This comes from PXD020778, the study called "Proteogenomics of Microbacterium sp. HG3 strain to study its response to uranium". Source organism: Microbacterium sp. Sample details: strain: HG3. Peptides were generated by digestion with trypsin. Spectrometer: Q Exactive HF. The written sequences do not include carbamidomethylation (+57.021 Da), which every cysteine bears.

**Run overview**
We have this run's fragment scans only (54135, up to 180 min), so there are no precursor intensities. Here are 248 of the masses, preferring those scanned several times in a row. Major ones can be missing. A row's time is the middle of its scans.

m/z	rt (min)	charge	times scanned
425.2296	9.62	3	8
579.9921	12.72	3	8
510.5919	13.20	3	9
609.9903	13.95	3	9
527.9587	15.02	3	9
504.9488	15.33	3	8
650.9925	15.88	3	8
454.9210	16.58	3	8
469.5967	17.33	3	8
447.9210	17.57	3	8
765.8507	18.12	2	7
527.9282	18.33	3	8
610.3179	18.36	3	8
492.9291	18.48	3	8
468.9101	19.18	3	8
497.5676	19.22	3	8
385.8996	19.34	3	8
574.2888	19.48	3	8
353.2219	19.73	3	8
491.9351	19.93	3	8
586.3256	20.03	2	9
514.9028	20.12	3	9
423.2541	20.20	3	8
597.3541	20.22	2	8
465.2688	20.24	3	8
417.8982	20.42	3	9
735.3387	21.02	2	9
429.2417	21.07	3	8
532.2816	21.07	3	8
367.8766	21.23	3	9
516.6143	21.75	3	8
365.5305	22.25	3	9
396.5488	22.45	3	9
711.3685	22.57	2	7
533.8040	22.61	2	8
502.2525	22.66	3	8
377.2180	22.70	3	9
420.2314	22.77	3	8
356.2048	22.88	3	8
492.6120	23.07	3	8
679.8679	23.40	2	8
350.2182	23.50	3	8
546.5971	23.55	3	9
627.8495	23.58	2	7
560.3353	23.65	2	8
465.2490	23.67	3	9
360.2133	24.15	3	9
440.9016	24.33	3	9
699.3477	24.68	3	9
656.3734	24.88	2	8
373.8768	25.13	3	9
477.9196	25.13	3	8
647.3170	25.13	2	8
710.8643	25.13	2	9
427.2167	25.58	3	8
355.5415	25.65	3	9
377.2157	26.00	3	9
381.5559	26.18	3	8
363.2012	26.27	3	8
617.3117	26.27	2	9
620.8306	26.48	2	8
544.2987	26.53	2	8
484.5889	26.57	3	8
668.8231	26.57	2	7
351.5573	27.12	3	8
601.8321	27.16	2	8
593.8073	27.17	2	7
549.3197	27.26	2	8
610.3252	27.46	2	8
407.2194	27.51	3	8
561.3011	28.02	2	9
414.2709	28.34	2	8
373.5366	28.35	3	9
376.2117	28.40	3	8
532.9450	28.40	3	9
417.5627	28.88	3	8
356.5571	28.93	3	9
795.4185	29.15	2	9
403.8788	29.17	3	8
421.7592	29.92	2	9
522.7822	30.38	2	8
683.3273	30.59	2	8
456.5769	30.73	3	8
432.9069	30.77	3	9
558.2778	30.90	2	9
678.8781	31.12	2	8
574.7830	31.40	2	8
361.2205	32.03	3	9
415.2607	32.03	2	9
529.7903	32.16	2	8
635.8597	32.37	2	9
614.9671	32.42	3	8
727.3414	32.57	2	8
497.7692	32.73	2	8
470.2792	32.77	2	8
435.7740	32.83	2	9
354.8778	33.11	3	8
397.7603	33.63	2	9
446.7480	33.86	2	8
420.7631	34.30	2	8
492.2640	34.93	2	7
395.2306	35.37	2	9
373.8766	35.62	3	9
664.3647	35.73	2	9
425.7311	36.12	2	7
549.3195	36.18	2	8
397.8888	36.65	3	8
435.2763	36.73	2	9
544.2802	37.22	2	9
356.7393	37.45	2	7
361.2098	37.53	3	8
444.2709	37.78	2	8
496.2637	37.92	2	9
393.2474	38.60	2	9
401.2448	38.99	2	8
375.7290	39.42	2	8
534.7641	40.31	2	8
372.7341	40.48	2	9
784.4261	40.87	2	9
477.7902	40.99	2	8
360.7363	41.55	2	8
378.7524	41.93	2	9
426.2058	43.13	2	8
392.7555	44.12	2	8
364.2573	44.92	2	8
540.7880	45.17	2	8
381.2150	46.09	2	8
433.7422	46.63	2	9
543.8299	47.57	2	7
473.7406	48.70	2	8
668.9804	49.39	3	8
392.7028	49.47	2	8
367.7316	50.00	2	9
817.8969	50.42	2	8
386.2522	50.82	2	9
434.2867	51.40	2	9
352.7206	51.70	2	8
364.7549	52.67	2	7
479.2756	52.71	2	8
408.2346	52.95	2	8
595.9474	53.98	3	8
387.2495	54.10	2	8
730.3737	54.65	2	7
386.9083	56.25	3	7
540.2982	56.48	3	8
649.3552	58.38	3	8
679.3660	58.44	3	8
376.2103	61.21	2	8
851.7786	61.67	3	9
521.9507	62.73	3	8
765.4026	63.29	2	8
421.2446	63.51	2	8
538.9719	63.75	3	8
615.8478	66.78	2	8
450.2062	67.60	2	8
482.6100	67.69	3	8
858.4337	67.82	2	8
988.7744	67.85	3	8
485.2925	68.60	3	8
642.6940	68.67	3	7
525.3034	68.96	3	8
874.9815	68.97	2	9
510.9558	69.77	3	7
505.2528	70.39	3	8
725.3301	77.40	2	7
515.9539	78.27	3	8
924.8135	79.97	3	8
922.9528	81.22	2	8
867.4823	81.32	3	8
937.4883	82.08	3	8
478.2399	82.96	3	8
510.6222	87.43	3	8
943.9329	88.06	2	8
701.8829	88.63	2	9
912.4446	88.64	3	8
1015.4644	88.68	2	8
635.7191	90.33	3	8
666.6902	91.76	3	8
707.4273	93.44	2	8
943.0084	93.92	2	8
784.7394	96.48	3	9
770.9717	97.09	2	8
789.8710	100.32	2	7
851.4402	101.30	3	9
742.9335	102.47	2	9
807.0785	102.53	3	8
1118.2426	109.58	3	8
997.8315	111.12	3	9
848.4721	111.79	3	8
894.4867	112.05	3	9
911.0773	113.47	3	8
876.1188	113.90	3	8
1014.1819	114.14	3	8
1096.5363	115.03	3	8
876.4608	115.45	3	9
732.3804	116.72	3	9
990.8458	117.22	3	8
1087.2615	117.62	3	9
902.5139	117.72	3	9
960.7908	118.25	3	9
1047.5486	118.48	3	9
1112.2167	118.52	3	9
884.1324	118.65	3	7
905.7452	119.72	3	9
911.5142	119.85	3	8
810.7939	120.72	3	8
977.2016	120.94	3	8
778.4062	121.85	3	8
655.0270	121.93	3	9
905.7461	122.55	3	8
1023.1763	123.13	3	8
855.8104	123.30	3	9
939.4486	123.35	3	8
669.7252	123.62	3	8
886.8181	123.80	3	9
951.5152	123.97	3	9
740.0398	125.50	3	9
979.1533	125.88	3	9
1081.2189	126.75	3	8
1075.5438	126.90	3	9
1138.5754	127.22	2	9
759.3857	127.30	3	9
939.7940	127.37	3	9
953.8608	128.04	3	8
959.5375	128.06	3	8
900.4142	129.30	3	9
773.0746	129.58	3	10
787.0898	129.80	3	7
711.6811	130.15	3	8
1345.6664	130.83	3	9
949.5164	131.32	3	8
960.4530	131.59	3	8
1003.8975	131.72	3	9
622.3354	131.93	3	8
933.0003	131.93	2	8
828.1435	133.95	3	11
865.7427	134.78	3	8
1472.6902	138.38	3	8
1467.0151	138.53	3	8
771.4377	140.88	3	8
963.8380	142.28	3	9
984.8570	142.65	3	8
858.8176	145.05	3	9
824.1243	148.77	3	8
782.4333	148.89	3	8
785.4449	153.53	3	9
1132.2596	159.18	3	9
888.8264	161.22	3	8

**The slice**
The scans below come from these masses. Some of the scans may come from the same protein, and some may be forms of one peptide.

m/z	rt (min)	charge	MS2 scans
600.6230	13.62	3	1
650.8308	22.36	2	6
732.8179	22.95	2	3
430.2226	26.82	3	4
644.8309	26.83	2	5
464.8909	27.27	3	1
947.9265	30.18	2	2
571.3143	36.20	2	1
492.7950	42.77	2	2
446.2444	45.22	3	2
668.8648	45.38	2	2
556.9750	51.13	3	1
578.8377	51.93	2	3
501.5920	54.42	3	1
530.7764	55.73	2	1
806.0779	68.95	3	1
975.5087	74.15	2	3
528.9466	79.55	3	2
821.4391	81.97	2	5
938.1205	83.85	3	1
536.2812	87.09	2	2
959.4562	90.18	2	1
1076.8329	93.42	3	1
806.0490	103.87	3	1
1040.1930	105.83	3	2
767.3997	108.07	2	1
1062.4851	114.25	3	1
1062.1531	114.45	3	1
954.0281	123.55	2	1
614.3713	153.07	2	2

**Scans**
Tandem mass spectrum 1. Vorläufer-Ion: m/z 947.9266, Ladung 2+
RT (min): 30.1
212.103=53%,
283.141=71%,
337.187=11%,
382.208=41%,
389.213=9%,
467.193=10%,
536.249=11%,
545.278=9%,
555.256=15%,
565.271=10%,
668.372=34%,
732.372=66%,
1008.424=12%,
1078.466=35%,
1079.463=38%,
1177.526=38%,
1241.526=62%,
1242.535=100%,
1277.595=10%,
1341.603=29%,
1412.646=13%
Potential peptides:
- ASNPNAVYACDPVM[Oxidation]GNAK | 0.90
Peak assignments: 389.213 y4, 536.249 y5, 732.372 y7, 1078.466 y10, 1241.526 y11, 555.256 b6, 668.372 y7-CH4SO, 1177.526 y11-CH4SO, 467.193 b5-NH3, 1242.535 b12-H2O, 1341.603 b13-H2O, 212.103 int. NP, 283.141 int. PNA, 382.208 int. PNAV, 1079.463 y10 iso1

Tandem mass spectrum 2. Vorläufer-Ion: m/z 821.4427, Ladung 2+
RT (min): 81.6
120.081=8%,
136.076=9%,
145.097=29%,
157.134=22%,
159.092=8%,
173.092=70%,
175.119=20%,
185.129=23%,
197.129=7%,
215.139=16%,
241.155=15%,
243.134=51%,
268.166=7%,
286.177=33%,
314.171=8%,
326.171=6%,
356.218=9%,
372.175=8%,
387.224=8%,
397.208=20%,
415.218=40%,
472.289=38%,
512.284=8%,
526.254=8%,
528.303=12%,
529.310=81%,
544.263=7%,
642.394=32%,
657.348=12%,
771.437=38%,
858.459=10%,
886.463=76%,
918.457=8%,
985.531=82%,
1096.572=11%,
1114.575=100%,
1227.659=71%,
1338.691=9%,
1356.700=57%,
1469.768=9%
Potential peptides:
- TAIELEVDEIGPSLR | 0.99
From: Single-stranded DNA-binding protein (NMQ05_17920, A0ACD4B6E4, Microbacterium maritypicum)
Peak assignments: 175.119 y1, 472.289 y4, 529.310 y5, 642.394 y6, 771.437 y7, 886.463 y8, 985.531 y9, 1114.575 y10, 1227.659 y11, 1356.700 y12, 173.092 b2, 286.177 b3, 415.218 b4, 528.303 b5, 657.348 b6, 512.284 y5-NH3, 1096.572 y10-H2O, 1338.691 y12-H2O, 268.166 b3-H2O, 397.208 b4-H2O, 145.097 a2, 387.224 a4, 157.134 int. AI-CO, 185.129 int. AI, 215.139 int. IE-CO, 243.134 int. IE, 314.171 int. AIE, 356.218 int. IEL, 372.175 int. ELE

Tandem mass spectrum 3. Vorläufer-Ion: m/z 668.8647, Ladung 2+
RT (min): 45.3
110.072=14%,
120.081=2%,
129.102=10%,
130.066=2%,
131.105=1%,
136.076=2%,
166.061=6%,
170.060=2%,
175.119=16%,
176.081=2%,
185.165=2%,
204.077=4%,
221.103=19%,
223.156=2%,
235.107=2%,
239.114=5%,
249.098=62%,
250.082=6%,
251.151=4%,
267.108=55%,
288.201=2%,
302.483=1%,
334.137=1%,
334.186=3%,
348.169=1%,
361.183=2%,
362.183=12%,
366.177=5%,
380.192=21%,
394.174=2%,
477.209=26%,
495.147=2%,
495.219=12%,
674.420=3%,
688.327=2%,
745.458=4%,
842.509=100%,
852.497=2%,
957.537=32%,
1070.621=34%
Potential peptides:
- EHLDPASSVLLR | 0.99
Peak assignments: 175.119 y1, 288.201 y2, 674.420 y6, 745.458 y7, 842.509 y8, 957.537 y9, 1070.621 y10, 267.108 b2, 380.192 b3, 495.219 b4, 249.098 b2-H2O, 362.183 b3-H2O, 477.209 b4-H2O, 239.114 a2, 223.156 int. HL-CO, 251.151 int. HL, 366.177 int. HLD, 110.072 imm H

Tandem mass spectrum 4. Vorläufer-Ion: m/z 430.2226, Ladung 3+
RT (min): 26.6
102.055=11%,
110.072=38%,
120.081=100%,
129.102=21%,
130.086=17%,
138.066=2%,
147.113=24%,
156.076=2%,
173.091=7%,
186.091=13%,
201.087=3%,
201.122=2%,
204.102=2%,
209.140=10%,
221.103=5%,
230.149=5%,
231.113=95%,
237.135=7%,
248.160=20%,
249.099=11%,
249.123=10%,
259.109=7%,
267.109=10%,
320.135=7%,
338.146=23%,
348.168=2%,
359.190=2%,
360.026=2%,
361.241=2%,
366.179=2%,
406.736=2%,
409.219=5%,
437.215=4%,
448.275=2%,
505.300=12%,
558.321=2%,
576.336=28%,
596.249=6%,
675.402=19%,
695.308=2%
Potential peptides:
- EFAEHVAGSLTK | 0.99
From: Single-stranded DNA-binding protein (NMQ05_17920, A0ACD4B6E4, Microbacterium maritypicum)
Peak assignments: 147.113 y1, 248.160 y2, 361.241 y3, 448.275 y4, 505.300 y5, 576.336 y6, 675.402 y7, 406.736 y8 2+, 129.102 y1-H2O, 130.086 y1-NH3, 230.149 y2-H2O, 558.321 y6-H2O, 259.109 b2-H2O, 596.249 b5-H2O, 695.308 b6-H2O, 348.168 b6-H2O 2+, 102.055 a1, 249.123 a2, 173.091 int. AE-CO, 201.087 int. AE, 201.122 int. SL, 209.140 int. HV-CO, 237.135 int. HV, 249.099 int. EH-H2O, 267.109 int. EH, 320.135 int. AEH-H2O, 338.146 int. AEH, 359.190 int. GSLT, 366.179 int. EHV, 437.215 int. AEHV, 110.072 imm H, 120.081 imm F

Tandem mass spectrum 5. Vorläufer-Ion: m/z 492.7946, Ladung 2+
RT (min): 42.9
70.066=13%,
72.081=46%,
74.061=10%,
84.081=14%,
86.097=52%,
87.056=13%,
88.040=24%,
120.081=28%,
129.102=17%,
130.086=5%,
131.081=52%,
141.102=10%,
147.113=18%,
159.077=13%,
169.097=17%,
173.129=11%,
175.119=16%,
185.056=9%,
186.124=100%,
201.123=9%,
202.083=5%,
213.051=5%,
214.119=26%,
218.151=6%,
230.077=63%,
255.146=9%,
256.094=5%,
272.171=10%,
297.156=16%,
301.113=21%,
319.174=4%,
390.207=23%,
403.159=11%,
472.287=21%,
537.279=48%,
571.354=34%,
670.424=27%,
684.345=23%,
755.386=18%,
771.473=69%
Potential peptides:
- NVTVVSLPR | 0.99
Peak assignments: 175.119 y1, 272.171 y2, 472.287 y4, 571.354 y5, 670.424 y6, 771.473 y7, 214.119 b2, 255.146 y2-NH3, 297.156 b3-H2O, 87.056 a1, 186.124 a2, 173.129 int. VT-CO, 201.123 int. VT, 70.066 imm P, 72.081 imm V, 74.061 imm T, 86.097 imm L/I
Likely co-fragmented peptide: DNAFFASGR, charge 2, m/z 492.73; its peaks: 230.077 b2, 301.113 b3, 319.174 y3, 390.207 y4, 537.279 y5, 684.345 y6, 755.386 y7

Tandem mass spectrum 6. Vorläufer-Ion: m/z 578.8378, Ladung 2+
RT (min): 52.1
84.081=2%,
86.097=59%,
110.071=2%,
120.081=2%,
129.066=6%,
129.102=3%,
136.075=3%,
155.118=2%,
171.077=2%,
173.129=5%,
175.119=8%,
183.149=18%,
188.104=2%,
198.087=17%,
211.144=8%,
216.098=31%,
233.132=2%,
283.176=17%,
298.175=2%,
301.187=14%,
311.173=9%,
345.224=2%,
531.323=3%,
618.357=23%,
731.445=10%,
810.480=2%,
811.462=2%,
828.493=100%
Potential peptides:
- AGSLPLSSVVAR | 0.99
From: MarR family transcriptional regulator (NMQ05_15940, A0ACD4B4Q3, Microbacterium maritypicum)
Peak assignments: 175.119 y1, 345.224 y3, 531.323 y5, 618.357 y6, 731.445 y7, 828.493 y8, 129.066 b2, 216.098 b3, 810.480 y8-H2O, 811.462 y8-NH3, 198.087 b3-H2O, 311.173 b4-H2O, 188.104 a3, 183.149 int. LP-CO, 211.144 int. LP, 298.175 int. SLP, 86.097 imm L/I

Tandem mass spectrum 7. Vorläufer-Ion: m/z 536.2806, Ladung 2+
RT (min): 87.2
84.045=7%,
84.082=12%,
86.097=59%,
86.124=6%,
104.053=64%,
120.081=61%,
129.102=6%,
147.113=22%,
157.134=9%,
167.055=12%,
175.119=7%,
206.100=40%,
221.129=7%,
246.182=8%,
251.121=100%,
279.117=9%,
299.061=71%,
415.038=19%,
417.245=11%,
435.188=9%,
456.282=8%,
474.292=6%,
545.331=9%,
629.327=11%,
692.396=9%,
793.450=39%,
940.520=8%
Potential peptides:
- MFTFADIVK | 0.99
From: Flagellar motor switch protein FliG (fliG, A0AAD3ZYK3, Microbacterium maritypicum)
Peak assignments: 147.113 y1, 246.182 y2, 474.292 y4, 545.331 y5, 692.396 y6, 793.450 y7, 940.520 y8, 279.117 b2, 129.102 y1-H2O, 456.282 y4-H2O, 251.121 a2, 435.188 int. TFAD, 84.082 imm K-NH3, 86.097 imm L/I, 104.053 imm M, 120.081 imm F

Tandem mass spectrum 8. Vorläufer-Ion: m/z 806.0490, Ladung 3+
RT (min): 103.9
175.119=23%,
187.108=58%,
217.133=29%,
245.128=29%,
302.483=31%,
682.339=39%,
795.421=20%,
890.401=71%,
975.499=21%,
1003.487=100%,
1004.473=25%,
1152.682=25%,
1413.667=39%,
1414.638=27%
Potential peptides:
- REFEEQAIPFMDQLYAAAMR | 0.45
- REFEEQALPFMDQLYAAAMR | 0.45
From: Sigma-70 family RNA polymerase sigma factor (NMQ05_11200, A0ACD4BC03, Microbacterium maritypicum)
Peak assignments for the leading candidate: 175.119 y1, 682.339 y6, 795.421 y7, 1413.667 y12, 890.401 b7, 1003.487 b8, 217.133 int. PF-CO, 245.128 int. PF

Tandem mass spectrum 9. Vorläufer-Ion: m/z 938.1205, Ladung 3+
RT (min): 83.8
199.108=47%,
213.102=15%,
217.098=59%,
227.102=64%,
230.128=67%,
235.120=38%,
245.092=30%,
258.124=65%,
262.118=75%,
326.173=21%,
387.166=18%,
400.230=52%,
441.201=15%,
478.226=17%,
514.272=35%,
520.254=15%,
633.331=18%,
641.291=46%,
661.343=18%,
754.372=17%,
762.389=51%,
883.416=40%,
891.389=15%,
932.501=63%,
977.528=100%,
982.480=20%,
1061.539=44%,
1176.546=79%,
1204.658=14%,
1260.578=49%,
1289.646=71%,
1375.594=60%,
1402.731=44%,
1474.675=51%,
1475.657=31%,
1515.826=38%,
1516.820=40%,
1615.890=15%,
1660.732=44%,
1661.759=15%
Potential peptides:
- WAETCEPGEHVLIIDEGLTFNPQR isolated at M+1 | 0.99
Peak assignments: 400.230 y3, 514.272 y4, 661.343 y5, 762.389 y6, 932.501 y8, 1061.539 y9, 1289.646 y11, 1402.731 y12, 1515.826 y13, 258.124 b2, 387.166 b3, 230.128 a2, 520.254 int. PGEHV, 633.331 int. PGEHVL, 1516.820 y13 iso1

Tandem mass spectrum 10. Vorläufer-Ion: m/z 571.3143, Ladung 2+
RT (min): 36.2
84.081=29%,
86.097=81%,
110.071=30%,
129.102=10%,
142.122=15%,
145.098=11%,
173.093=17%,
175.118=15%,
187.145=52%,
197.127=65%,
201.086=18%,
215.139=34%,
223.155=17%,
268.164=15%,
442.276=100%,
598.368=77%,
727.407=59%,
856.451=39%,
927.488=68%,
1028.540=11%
Potential peptides:
- LTAEEGVPLGR | 0.99
Peak assignments: 175.118 y1, 442.276 y4, 598.368 y6, 727.407 y7, 856.451 y8, 927.488 y9, 1028.540 y10, 215.139 b2, 197.127 b2-H2O, 268.164 b3-H2O, 187.145 a2, 145.098 int. TA-CO, 173.093 int. TA, 201.086 int. AE, 86.097 imm L/I

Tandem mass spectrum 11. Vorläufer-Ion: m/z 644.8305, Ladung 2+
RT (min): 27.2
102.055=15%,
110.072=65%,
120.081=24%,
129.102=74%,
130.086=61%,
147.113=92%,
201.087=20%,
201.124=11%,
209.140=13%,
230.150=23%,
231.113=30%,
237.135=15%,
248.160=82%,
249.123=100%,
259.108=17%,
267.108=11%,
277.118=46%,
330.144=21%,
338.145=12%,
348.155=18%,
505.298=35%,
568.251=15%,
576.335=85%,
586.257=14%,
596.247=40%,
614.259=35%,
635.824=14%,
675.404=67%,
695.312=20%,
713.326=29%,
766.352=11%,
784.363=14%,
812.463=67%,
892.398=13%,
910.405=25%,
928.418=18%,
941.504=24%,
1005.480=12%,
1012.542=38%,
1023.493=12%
The same neutral mass as scan 4, at another charge. The peaks in common include scan 4's y1, y2, y5, y6 and y7.
Potential peptides:
- EFAEHVAGSLTK | 0.99
From: Single-stranded DNA-binding protein (NMQ05_17920, A0ACD4B6E4, Microbacterium maritypicum)
Peak assignments: 147.113 y1, 248.160 y2, 505.298 y5, 576.335 y6, 675.404 y7, 812.463 y8, 941.504 y9, 1012.542 y10, 277.118 b2, 348.155 b3, 614.259 b5, 713.326 b6, 784.363 b7, 928.418 b9, 129.102 y1-H2O, 130.086 y1-NH3, 230.150 y2-H2O, 259.108 b2-H2O, 330.144 b3-H2O, 596.247 b5-H2O, 695.312 b6-H2O, 766.352 b7-H2O, 910.405 b9-H2O, 1023.493 b10-H2O, 102.055 a1, 249.123 a2, 635.824 parent-H2O 2+, 201.087 int. AE, 201.124 int. SL, 209.140 int. HV-CO, 237.135 int. HV, 267.108 int. EH, 338.145 int. AEH, 110.072 imm H, 120.081 imm F

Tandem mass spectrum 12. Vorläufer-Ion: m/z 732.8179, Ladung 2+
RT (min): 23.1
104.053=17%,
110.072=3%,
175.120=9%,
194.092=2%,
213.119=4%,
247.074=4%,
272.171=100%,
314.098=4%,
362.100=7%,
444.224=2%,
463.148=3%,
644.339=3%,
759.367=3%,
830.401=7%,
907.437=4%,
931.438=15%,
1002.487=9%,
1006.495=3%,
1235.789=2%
Potential peptides:
- MDDTATADTVGDPR | 0.99
From: Sigma-70 family RNA polymerase sigma factor (NMQ05_11200, A0ACD4BC03, Microbacterium maritypicum)
Peak assignments: 175.120 y1, 272.171 y2, 444.224 y4, 644.339 y6, 759.367 y7, 830.401 y8, 931.438 y9, 1002.487 y10, 247.074 b2, 362.100 b3, 463.148 b4, 104.053 imm M

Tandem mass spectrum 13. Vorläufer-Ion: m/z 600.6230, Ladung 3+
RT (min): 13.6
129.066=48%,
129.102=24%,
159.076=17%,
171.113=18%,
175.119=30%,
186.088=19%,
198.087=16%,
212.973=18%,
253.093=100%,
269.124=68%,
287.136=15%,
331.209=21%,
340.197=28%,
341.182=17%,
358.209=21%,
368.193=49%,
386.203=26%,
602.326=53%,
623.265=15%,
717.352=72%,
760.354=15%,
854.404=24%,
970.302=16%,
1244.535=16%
Potential peptides:
- AGGTVVASTDSHDAAEVGR | 0.99
Peak assignments: 175.119 y1, 331.209 y3, 602.326 y6, 717.352 y7, 129.066 b2, 186.088 b3, 287.136 b4, 386.203 b5, 269.124 b4-H2O, 368.193 b5-H2O, 358.209 a5, 159.076 int. GT, 171.113 int. VA, 253.093 int. HD

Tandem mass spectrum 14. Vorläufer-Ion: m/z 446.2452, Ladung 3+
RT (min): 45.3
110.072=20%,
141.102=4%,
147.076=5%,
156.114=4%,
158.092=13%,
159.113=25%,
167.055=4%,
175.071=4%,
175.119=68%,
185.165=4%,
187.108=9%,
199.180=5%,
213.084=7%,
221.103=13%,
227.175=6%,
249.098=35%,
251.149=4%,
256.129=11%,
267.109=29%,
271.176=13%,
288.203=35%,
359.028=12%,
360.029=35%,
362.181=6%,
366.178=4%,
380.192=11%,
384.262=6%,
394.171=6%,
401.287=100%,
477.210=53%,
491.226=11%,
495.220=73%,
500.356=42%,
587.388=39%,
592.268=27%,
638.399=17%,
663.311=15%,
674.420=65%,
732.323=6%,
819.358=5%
The same neutral mass as scan 3, at another charge and at about the same time. The peaks in common include scan 3's b2, b3, b4, y1, y2 and y6.
Potential peptides:
- EHLDPASSVLLR | 0.99
Peak assignments: 175.119 y1, 288.203 y2, 401.287 y3, 500.356 y4, 587.388 y5, 674.420 y6, 267.109 b2, 380.192 b3, 495.220 b4, 592.268 b5, 663.311 b6, 158.092 y1-NH3, 271.176 y2-NH3, 384.262 y3-NH3, 249.098 b2-H2O, 362.181 b3-H2O, 477.210 b4-H2O, 819.358 b8-H2O, 147.076 int. SS-CO, 159.113 int. SV-CO, 175.071 int. SS, 187.108 int. SV, 199.180 int. LL-CO, 227.175 int. LL, 251.149 int. HL, 256.129 int. PAS, 366.178 int. HLD, 110.072 imm H

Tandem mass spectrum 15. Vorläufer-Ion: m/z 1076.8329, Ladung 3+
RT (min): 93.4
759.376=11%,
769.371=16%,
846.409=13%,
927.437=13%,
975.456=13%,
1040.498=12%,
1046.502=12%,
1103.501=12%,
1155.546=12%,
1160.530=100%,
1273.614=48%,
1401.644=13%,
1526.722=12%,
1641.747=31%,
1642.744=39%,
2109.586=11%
Potential peptides:
- [Gln->pyro-Glu]-QREPFQGTIDELEDWQLGGAESTTASHSR | 0.99
From: Sigma-70 family RNA polymerase sigma factor (NMQ05_11200, A0ACD4BC03, Microbacterium maritypicum)
Peak assignments: 759.376 y7, 846.409 y8, 975.456 y9, 1046.502 y10, 1103.501 y11, 1160.530 y12, 1273.614 y13, 769.371 b6, 927.437 b8, 1155.546 b10, 1526.722 b13, 1641.747 b14, 1642.744 b14 iso1

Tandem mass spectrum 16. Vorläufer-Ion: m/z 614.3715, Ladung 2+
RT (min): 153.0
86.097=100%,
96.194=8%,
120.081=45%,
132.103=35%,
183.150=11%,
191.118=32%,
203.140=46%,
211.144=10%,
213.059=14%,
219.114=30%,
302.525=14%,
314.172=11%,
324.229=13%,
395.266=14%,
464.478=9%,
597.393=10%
Potential peptides:
- AFAELVPLLAAL | 0.90
From: dITP/XTP pyrophosphatase (rdgB, A0AAJ6AQM4, Microbacterium maritypicum)
Peak assignments: 132.103 y1, 203.140 y2, 597.393 y6, 219.114 b2, 191.118 a2, 183.150 int. PL-CO, 211.144 int. PL, 314.172 int. AEL, 324.229 int. PLL, 395.266 int. PLLA, 86.097 imm L/I, 120.081 imm F

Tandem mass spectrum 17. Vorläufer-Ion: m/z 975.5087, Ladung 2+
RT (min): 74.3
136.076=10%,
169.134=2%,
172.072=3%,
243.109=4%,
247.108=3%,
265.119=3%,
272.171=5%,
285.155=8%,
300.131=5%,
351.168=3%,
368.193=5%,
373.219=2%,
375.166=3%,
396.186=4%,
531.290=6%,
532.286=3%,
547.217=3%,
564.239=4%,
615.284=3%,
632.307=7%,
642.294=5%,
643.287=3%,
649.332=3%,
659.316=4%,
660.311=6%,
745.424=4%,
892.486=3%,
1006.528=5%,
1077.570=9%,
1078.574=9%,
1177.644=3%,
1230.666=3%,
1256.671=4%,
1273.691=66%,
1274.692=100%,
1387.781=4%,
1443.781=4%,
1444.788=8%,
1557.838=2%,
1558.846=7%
Potential peptides:
- YTQNGLPVANFTIASTPR | 0.99
From: Single-stranded DNA-binding protein (NMQ05_17920, A0ACD4B6E4, Microbacterium maritypicum)
Peak assignments: 272.171 y2, 373.219 y3, 531.290 y5, 745.424 y7, 892.486 y8, 1006.528 y9, 1077.570 y10, 1273.691 y12, 1443.781 y14, 1557.838 y15, 265.119 b2, 564.239 b5, 1256.671 y12-NH3, 247.108 b2-H2O, 375.166 b3-H2O, 547.217 b5-NH3, 659.316 b6-H2O, 660.311 b6-NH3, 172.072 int. NG, 243.109 int. QN, 285.155 int. NGL, 300.131 int. QNG, 136.076 imm Y, 1078.574 y10 iso1, 1274.692 y12 iso1

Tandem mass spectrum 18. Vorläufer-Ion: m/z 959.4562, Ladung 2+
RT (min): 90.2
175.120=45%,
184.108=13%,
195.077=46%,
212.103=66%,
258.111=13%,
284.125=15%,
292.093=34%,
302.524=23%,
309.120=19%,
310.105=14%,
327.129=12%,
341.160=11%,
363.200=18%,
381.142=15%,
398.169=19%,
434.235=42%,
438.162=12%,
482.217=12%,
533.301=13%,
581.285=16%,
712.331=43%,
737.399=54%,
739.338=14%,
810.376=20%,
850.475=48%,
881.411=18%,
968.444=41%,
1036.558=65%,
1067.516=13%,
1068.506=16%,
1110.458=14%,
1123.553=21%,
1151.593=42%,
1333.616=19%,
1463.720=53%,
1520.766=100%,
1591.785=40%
Potential peptides:
- NPDAGPSQDWLGFVASTR | 0.99
From: Bifunctional (P)ppGpp synthetase/guanosine-3',5'-bis(Diphosphate) 3'-pyrophosphohydrolase (NMQ05_08710, A0ACD4BAH1, Microbacterium maritypicum)
Peak assignments: 175.120 y1, 363.200 y3, 434.235 y4, 533.301 y5, 737.399 y7, 850.475 y8, 1036.558 y9, 1151.593 y10, 1463.720 y13, 1520.766 y14, 1591.785 y15, 212.103 b2, 327.129 b3, 398.169 b4, 195.077 b2-NH3, 309.120 b3-H2O, 310.105 b3-NH3, 381.142 b4-NH3, 438.162 b5-NH3, 184.108 a2, 284.125 int. PDA
Likely co-fragmented peptide: NHMVVMPDADIDAAADAAVSAAYGSAGER, charge 3, m/z 959.10; its peaks: 482.217 b4, 581.285 b5, 712.331 b6, 739.338 y7, 810.376 y8, 881.411 y9, 968.444 y10, 1067.516 y11

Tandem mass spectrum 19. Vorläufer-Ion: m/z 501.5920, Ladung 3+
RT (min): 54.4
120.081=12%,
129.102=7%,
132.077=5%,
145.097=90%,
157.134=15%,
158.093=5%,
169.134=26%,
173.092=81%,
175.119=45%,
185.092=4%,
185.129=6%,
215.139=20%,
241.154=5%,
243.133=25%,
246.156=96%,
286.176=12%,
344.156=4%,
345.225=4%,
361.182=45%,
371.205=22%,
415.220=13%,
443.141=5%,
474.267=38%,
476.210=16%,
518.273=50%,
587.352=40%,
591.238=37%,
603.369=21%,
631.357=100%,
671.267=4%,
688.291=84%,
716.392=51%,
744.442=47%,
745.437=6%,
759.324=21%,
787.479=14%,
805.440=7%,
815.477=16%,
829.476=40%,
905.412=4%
Potential peptides:
- RVDFLIAPDDDAR | 0.99
Peak assignments: 175.119 y1, 246.156 y2, 361.182 y3, 476.210 y4, 591.238 y5, 688.291 y6, 759.324 y7, 371.205 b3, 518.273 b4, 631.357 b5, 744.442 b6, 815.477 b7, 158.093 y1-NH3, 344.156 y3-NH3, 671.267 y6-NH3, 120.081 b2-NH3 2+, 787.479 a7, 157.134 int. IA-CO, 185.129 int. IA, 443.141 int. PDDD

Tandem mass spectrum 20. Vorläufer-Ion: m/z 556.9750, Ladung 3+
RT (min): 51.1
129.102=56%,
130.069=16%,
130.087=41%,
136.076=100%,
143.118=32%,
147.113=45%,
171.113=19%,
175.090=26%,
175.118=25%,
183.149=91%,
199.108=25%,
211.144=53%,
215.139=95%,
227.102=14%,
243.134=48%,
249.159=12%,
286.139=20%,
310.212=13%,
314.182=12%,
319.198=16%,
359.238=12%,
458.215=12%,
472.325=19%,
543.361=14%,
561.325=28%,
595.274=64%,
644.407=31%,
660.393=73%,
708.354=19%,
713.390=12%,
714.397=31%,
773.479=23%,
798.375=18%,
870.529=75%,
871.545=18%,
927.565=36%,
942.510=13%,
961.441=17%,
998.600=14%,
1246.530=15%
Potential peptides:
- MAPEGGKAPSVTALLAR | 0.90
Peak assignments: 175.118 y1, 359.238 y3, 472.325 y4, 543.361 y5, 644.407 y6, 927.565 y9, 998.600 y10, 175.090 a2
Likely co-fragmented peptide: IEPIVLETAK, charge 2, m/z 556.83; its peaks: 147.113 y1, 243.134 b2, 319.198 y3, 561.325 y5, 660.393 y6, 773.479 y7, 870.529 y8

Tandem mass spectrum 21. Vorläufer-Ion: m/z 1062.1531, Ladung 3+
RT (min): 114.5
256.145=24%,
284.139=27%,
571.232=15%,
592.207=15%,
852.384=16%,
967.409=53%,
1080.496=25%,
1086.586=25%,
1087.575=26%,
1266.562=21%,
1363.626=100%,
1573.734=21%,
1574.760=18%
Potential peptides:
- ALDGDEGPNTGGM[Oxidation]GAYSPLPWLDEQFGSER isolated at M+2 | 0.55
Peak assignments: 852.384 y7, 967.409 y8, 1080.496 y9, 1266.562 y10, 1363.626 y11, 256.145 int. PW-CO, 284.139 int. PW

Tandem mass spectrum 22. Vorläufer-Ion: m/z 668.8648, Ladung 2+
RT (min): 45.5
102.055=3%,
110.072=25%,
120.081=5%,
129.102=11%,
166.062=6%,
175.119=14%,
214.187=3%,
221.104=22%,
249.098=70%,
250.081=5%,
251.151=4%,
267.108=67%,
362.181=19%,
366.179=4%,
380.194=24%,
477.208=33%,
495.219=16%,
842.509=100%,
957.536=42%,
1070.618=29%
The same precursor as scan 3 and at about the same time. Recurring here: that scan's b2, b3, b4, y1, y8, y9 and y10.
Potential peptides:
- EHLDPASSVLLR | 0.90
Peak assignments: 175.119 y1, 842.509 y8, 957.536 y9, 1070.618 y10, 267.108 b2, 380.194 b3, 495.219 b4, 249.098 b2-H2O, 362.181 b3-H2O, 477.208 b4-H2O, 102.055 a1, 251.151 int. HL, 366.179 int. HLD, 110.072 imm H

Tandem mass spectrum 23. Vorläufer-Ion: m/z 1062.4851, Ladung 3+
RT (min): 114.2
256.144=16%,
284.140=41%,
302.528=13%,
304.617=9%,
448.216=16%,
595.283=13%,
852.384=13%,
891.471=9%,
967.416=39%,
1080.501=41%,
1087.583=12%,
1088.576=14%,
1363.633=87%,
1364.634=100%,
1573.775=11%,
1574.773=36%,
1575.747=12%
Potential peptides:
- ALDGDEGPNTGGM[Oxidation]GAYSPLPWLDEQFGSER isolated at M+3 | 0.55
Peak assignments: 448.216 y4, 595.283 y5, 852.384 y7, 967.416 y8, 1080.501 y9, 1363.633 y11, 1573.775 y13, 256.144 int. PW-CO, 284.140 int. PW, 1364.634 y11 iso1, 1574.773 y13 iso1

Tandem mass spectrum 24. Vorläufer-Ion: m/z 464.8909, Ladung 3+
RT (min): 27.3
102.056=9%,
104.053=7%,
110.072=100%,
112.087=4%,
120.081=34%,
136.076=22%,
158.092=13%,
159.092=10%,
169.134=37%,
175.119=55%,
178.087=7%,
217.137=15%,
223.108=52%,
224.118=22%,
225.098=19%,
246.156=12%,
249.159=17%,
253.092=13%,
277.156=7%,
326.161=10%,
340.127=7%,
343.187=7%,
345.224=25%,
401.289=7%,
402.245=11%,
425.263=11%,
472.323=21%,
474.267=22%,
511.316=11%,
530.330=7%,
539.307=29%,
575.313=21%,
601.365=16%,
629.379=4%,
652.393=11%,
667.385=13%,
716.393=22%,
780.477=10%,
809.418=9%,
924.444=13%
Potential peptides:
- LMSHDSFTEVAR | 0.99
From: Bifunctional (P)ppGpp synthetase/guanosine-3',5'-bis(Diphosphate) 3'-pyrophosphohydrolase (NMQ05_08710, A0ACD4BAH1, Microbacterium maritypicum)
Peak assignments: 175.119 y1, 246.156 y2, 345.224 y3, 474.267 y4, 575.313 y5, 809.418 y7, 924.444 y8, 158.092 y1-NH3, 217.137 a2, 225.098 int. SH, 253.092 int. HD, 340.127 int. SHD, 102.056 imm E, 104.053 imm M, 110.072 imm H, 112.087 imm R-NH3, 120.081 imm F
Likely co-fragmented peptide: WRPVHDEALLR, charge 3, m/z 464.59; its peaks: 343.187 b2, 401.289 y3, 472.323 y4, 539.307 b4, 601.365 y5, 716.393 y6

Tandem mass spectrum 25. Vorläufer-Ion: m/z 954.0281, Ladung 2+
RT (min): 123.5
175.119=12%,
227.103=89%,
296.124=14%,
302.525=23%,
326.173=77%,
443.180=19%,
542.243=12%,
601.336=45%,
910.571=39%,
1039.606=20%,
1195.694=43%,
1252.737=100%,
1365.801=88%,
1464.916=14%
Potential peptides:
- DTPEVLGGVEPLVEIIAR | 0.90
From: Flagellar motor switch protein FliG (fliG, A0AAD3ZYK3, Microbacterium maritypicum)
Peak assignments: 175.119 y1, 910.571 y8, 1039.606 y9, 1195.694 y11, 1252.737 y12, 1365.801 y13, 443.180 b4, 542.243 b5, 296.124 b3-H2O, 227.103 int. PE, 326.173 int. PEV

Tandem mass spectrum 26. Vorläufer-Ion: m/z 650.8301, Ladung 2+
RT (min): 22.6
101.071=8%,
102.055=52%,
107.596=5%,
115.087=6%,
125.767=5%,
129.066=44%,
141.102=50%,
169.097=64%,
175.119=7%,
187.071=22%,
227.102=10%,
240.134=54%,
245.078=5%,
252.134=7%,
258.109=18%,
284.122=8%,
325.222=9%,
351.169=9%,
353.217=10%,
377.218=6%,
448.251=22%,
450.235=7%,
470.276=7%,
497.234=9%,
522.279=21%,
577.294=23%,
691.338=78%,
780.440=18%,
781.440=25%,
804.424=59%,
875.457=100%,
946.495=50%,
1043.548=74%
Potential peptides:
- AGEPAALNEATTR | 0.99
Peak assignments: 175.119 y1, 377.218 y3, 448.251 y4, 577.294 y5, 691.338 y6, 804.424 y7, 875.457 y8, 946.495 y9, 1043.548 y10, 522.279 y10 2+, 129.066 b2, 258.109 b3, 497.234 b6, 101.071 a2, 141.102 int. PA-CO, 169.097 int. PA, 187.071 int. GE, 227.102 int. EP, 240.134 int. PAA, 284.122 int. GEP, 353.217 int. PAAL, 102.055 imm E

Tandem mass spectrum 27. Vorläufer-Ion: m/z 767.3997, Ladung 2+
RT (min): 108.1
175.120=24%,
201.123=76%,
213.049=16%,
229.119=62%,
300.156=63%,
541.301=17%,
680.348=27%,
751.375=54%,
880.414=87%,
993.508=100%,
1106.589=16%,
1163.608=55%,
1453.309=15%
Potential peptides:
- DIAAGLLEATFGAER | 0.99
From: Flagellar motor switch protein FliG (fliG, A0AAD3ZYK3, Microbacterium maritypicum)
Peak assignments: 175.120 y1, 751.375 y7, 880.414 y8, 993.508 y9, 1106.589 y10, 1163.608 y11, 229.119 b2, 300.156 b3, 541.301 b6, 201.123 a2

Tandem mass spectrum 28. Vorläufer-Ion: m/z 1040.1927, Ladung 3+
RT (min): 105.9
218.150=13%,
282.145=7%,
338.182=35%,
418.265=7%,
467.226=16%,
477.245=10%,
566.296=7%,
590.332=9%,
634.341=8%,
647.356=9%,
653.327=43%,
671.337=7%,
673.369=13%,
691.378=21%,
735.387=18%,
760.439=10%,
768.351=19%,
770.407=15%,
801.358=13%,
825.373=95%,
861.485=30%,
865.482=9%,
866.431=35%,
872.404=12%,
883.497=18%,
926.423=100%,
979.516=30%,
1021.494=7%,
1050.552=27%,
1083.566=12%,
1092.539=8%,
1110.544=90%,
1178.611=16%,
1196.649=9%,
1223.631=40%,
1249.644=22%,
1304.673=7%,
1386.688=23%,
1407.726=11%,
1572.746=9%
Potential peptides:
- GIPLHELTPTTGSLEDAYLALTGDSVEYR | 0.99
Peak assignments: 338.182 y2, 467.226 y3, 566.296 y4, 653.327 y5, 768.351 y6, 825.373 y7, 926.423 y8, 1110.544 y10, 1223.631 y11, 1386.688 y12, 1572.746 y14, 647.356 b6, 760.439 b7, 861.485 b8, 1304.673 b13, 1021.494 y9-H2O, 1092.539 y10-H2O, 477.245 int. PLHE, 590.332 int. PLHEL, 691.378 int. PLHELT
Likely co-fragmented peptide: VLAGTEQAIAELSADGGESAAQAIMTTDTVAK, charge 3, m/z 1040.52; its peaks: 218.150 y2, 418.265 y4, 634.341 y6, 735.387 y7, 770.407 b8, 866.431 y8, 979.516 y9, 1050.552 y10, 1083.566 b11, 1178.611 y11, 1196.649 b12, 1249.644 y12, 1407.726 y14

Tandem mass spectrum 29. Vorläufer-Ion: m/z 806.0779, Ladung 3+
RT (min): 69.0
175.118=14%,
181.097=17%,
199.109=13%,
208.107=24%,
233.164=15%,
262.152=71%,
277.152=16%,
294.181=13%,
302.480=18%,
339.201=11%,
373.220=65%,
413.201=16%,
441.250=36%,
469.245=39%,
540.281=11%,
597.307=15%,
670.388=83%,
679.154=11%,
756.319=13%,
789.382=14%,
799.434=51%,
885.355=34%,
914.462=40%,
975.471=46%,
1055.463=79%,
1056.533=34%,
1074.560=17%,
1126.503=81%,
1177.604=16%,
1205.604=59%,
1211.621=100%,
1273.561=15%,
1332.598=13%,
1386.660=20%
Potential peptides:
- LRETISWSTMPTVDEPTVPTR | 0.90
Peak assignments: 175.118 y1, 373.220 y3, 670.388 y6, 799.434 y7, 914.462 y8, 1211.621 y11, 1074.560 b9, 1205.604 b10, 597.307 y11-H2O 2+, 1056.533 b9-H2O, 1386.660 b12-NH3, 1177.604 a10, 181.097 int. PT-H2O, 199.109 int. PT, 413.201 int. PTVD
Likely co-fragmented peptide: QPLFAGIEYSEDSR, charge 2, m/z 806.39; its peaks: 262.152 y2, 339.201 b3, 756.319 y6, 885.355 y7, 1055.463 y9, 1126.503 y10

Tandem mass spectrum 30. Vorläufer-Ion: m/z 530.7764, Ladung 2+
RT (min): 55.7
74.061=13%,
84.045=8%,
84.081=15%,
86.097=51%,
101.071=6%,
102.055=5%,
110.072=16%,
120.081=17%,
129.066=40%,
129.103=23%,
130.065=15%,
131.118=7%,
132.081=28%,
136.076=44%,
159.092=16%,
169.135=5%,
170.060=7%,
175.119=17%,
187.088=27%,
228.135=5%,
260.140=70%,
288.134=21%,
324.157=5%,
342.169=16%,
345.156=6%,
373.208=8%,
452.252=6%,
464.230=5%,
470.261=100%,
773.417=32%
Potential peptides:
- TWGFVPPEK | 0.99
From: Bifunctional (P)ppGpp synthetase/guanosine-3',5'-bis(Diphosphate) 3'-pyrophosphohydrolase (NMQ05_08710, A0ACD4BAH1, Microbacterium maritypicum)
Peak assignments: 373.208 y3, 470.261 y4, 773.417 y7, 288.134 b2, 345.156 b3, 129.103 y1-H2O, 452.252 y4-H2O, 74.061 a1, 260.140 a2, 324.157 int. PPE, 84.045 imm E-H2O, 84.081 imm K-NH3, 102.055 imm E, 120.081 imm F, 159.092 imm W

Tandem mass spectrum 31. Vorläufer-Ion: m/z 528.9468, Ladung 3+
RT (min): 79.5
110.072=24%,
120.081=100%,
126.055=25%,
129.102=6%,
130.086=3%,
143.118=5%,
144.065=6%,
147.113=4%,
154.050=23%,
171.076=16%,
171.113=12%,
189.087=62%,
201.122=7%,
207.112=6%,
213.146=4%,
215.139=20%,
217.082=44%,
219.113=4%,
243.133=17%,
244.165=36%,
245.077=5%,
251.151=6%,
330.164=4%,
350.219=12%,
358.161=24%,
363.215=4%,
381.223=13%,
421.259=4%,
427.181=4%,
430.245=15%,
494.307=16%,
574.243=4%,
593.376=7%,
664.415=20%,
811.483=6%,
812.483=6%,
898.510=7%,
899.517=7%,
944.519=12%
Potential peptides:
- SELEDLSFAVLHPK | 0.99
From: Bifunctional (P)ppGpp synthetase/guanosine-3',5'-bis(Diphosphate) 3'-pyrophosphohydrolase (NMQ05_08710, A0ACD4BAH1, Microbacterium maritypicum)
Peak assignments: 147.113 y1, 244.165 y2, 381.223 y3, 494.307 y4, 593.376 y5, 664.415 y6, 811.483 y7, 898.510 y8, 217.082 b2, 330.164 b3, 129.102 y1-H2O, 130.086 y1-NH3, 363.215 y3-H2O, 189.087 a2, 143.118 int. AV-CO, 171.113 int. AV, 201.122 int. LS, 215.139 int. EL-CO, 219.113 int. FA, 243.133 int. EL, 245.077 int. ED, 251.151 int. LH, 350.219 int. VLH, 358.161 int. LED, 110.072 imm H, 120.081 imm F, 899.517 y8 iso1

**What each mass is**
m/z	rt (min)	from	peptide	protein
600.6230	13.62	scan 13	AGGTVVASTDSHDAAEVGR	-
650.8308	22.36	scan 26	AGEPAALNEATTR	-
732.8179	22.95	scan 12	MDDTATADTVGDPR	Sigma-70 family RNA polymerase sigma factor (A0ACD4BC03)
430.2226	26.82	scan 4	EFAEHVAGSLTK	Single-stranded DNA-binding protein (A0ACD4B6E4)
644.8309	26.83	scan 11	EFAEHVAGSLTK	Single-stranded DNA-binding protein (A0ACD4B6E4)
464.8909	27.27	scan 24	LMSHDSFTEVAR	Bifunctional (P)ppGpp synthetase/guanosine-3',5'-bis(Diphosphate) 3'-pyrophosphohydrolase (A0ACD4BAH1)
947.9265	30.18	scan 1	ASNPNAVYACDPVM[Oxidation]GNAK	-
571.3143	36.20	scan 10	LTAEEGVPLGR	-
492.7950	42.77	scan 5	NVTVVSLPR	-
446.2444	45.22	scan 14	EHLDPASSVLLR	-
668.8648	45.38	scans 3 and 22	EHLDPASSVLLR	-
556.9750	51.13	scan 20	MAPEGGKAPSVTALLAR	-
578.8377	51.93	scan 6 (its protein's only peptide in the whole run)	AGSLPLSSVVAR	MarR family transcriptional regulator (A0ACD4B4Q3) (rests on one peptide)
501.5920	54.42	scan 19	RVDFLIAPDDDAR	-
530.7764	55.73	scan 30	TWGFVPPEK	Bifunctional (P)ppGpp synthetase/guanosine-3',5'-bis(Diphosphate) 3'-pyrophosphohydrolase (A0ACD4BAH1)
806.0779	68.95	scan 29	LRETISWSTMPTVDEPTVPTR	-
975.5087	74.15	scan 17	YTQNGLPVANFTIASTPR	Single-stranded DNA-binding protein (A0ACD4B6E4)
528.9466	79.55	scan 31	SELEDLSFAVLHPK	Bifunctional (P)ppGpp synthetase/guanosine-3',5'-bis(Diphosphate) 3'-pyrophosphohydrolase (A0ACD4BAH1)
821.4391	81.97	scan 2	TAIELEVDEIGPSLR	Single-stranded DNA-binding protein (A0ACD4B6E4)
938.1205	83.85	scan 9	WAETCEPGEHVLIIDEGLTFNPQR isolated at M+1	-
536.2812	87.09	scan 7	MFTFADIVK	fliG
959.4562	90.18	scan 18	NPDAGPSQDWLGFVASTR	Bifunctional (P)ppGpp synthetase/guanosine-3',5'-bis(Diphosphate) 3'-pyrophosphohydrolase (A0ACD4BAH1)
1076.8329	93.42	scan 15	[Gln->pyro-Glu]-QREPFQGTIDELEDWQLGGAESTTASHSR	Sigma-70 family RNA polymerase sigma factor (A0ACD4BC03)
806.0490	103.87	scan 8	REFEEQAIPFMDQLYAAAMR (I or L uncertain)	Sigma-70 family RNA polymerase sigma factor (A0ACD4BC03)
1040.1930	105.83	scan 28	GIPLHELTPTTGSLEDAYLALTGDSVEYR	-
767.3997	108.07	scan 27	DIAAGLLEATFGAER	fliG
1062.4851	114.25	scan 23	ALDGDEGPNTGGM[Oxidation]GAYSPLPWLDEQFGSER isolated at M+3 (uncertain)	-
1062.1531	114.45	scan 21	ALDGDEGPNTGGM[Oxidation]GAYSPLPWLDEQFGSER isolated at M+2 (uncertain)	-
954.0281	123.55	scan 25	DTPEVLGGVEPLVEIIAR	fliG
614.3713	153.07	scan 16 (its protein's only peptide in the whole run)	AFAELVPLLAAL	rdgB (rests on one peptide)

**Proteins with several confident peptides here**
- Scans 2, 4, 11 and 17: 3 peptides of Single-stranded DNA-binding protein (NMQ05_17920, A0ACD4B6E4, Microbacterium maritypicum). These scans cover residues 21-38, 62-73 and 97-111 of its 171 residues.
- Scans 7, 25 and 27: 3 peptides of Flagellar motor switch protein FliG (fliG, A0AAD3ZYK3, Microbacterium maritypicum). These scans cover residues 75-89, 189-206 and 234-242 of its 334 residues.
- Scans 8, 12 and 15: 3 peptides of Sigma-70 family RNA polymerase sigma factor (NMQ05_11200, A0ACD4BC03, Microbacterium maritypicum). These scans cover residues 2-35 and 87-115 of its 202 residues.
- Scans 18, 24, 30 and 31: 4 peptides of Bifunctional (P)ppGpp synthetase/guanosine-3',5'-bis(Diphosphate) 3'-pyrophosphohydrolase (NMQ05_08710, A0ACD4BAH1, Microbacterium maritypicum). These scans cover residues 170-178, 204-217, 478-495 and 534-545 of its 750 residues.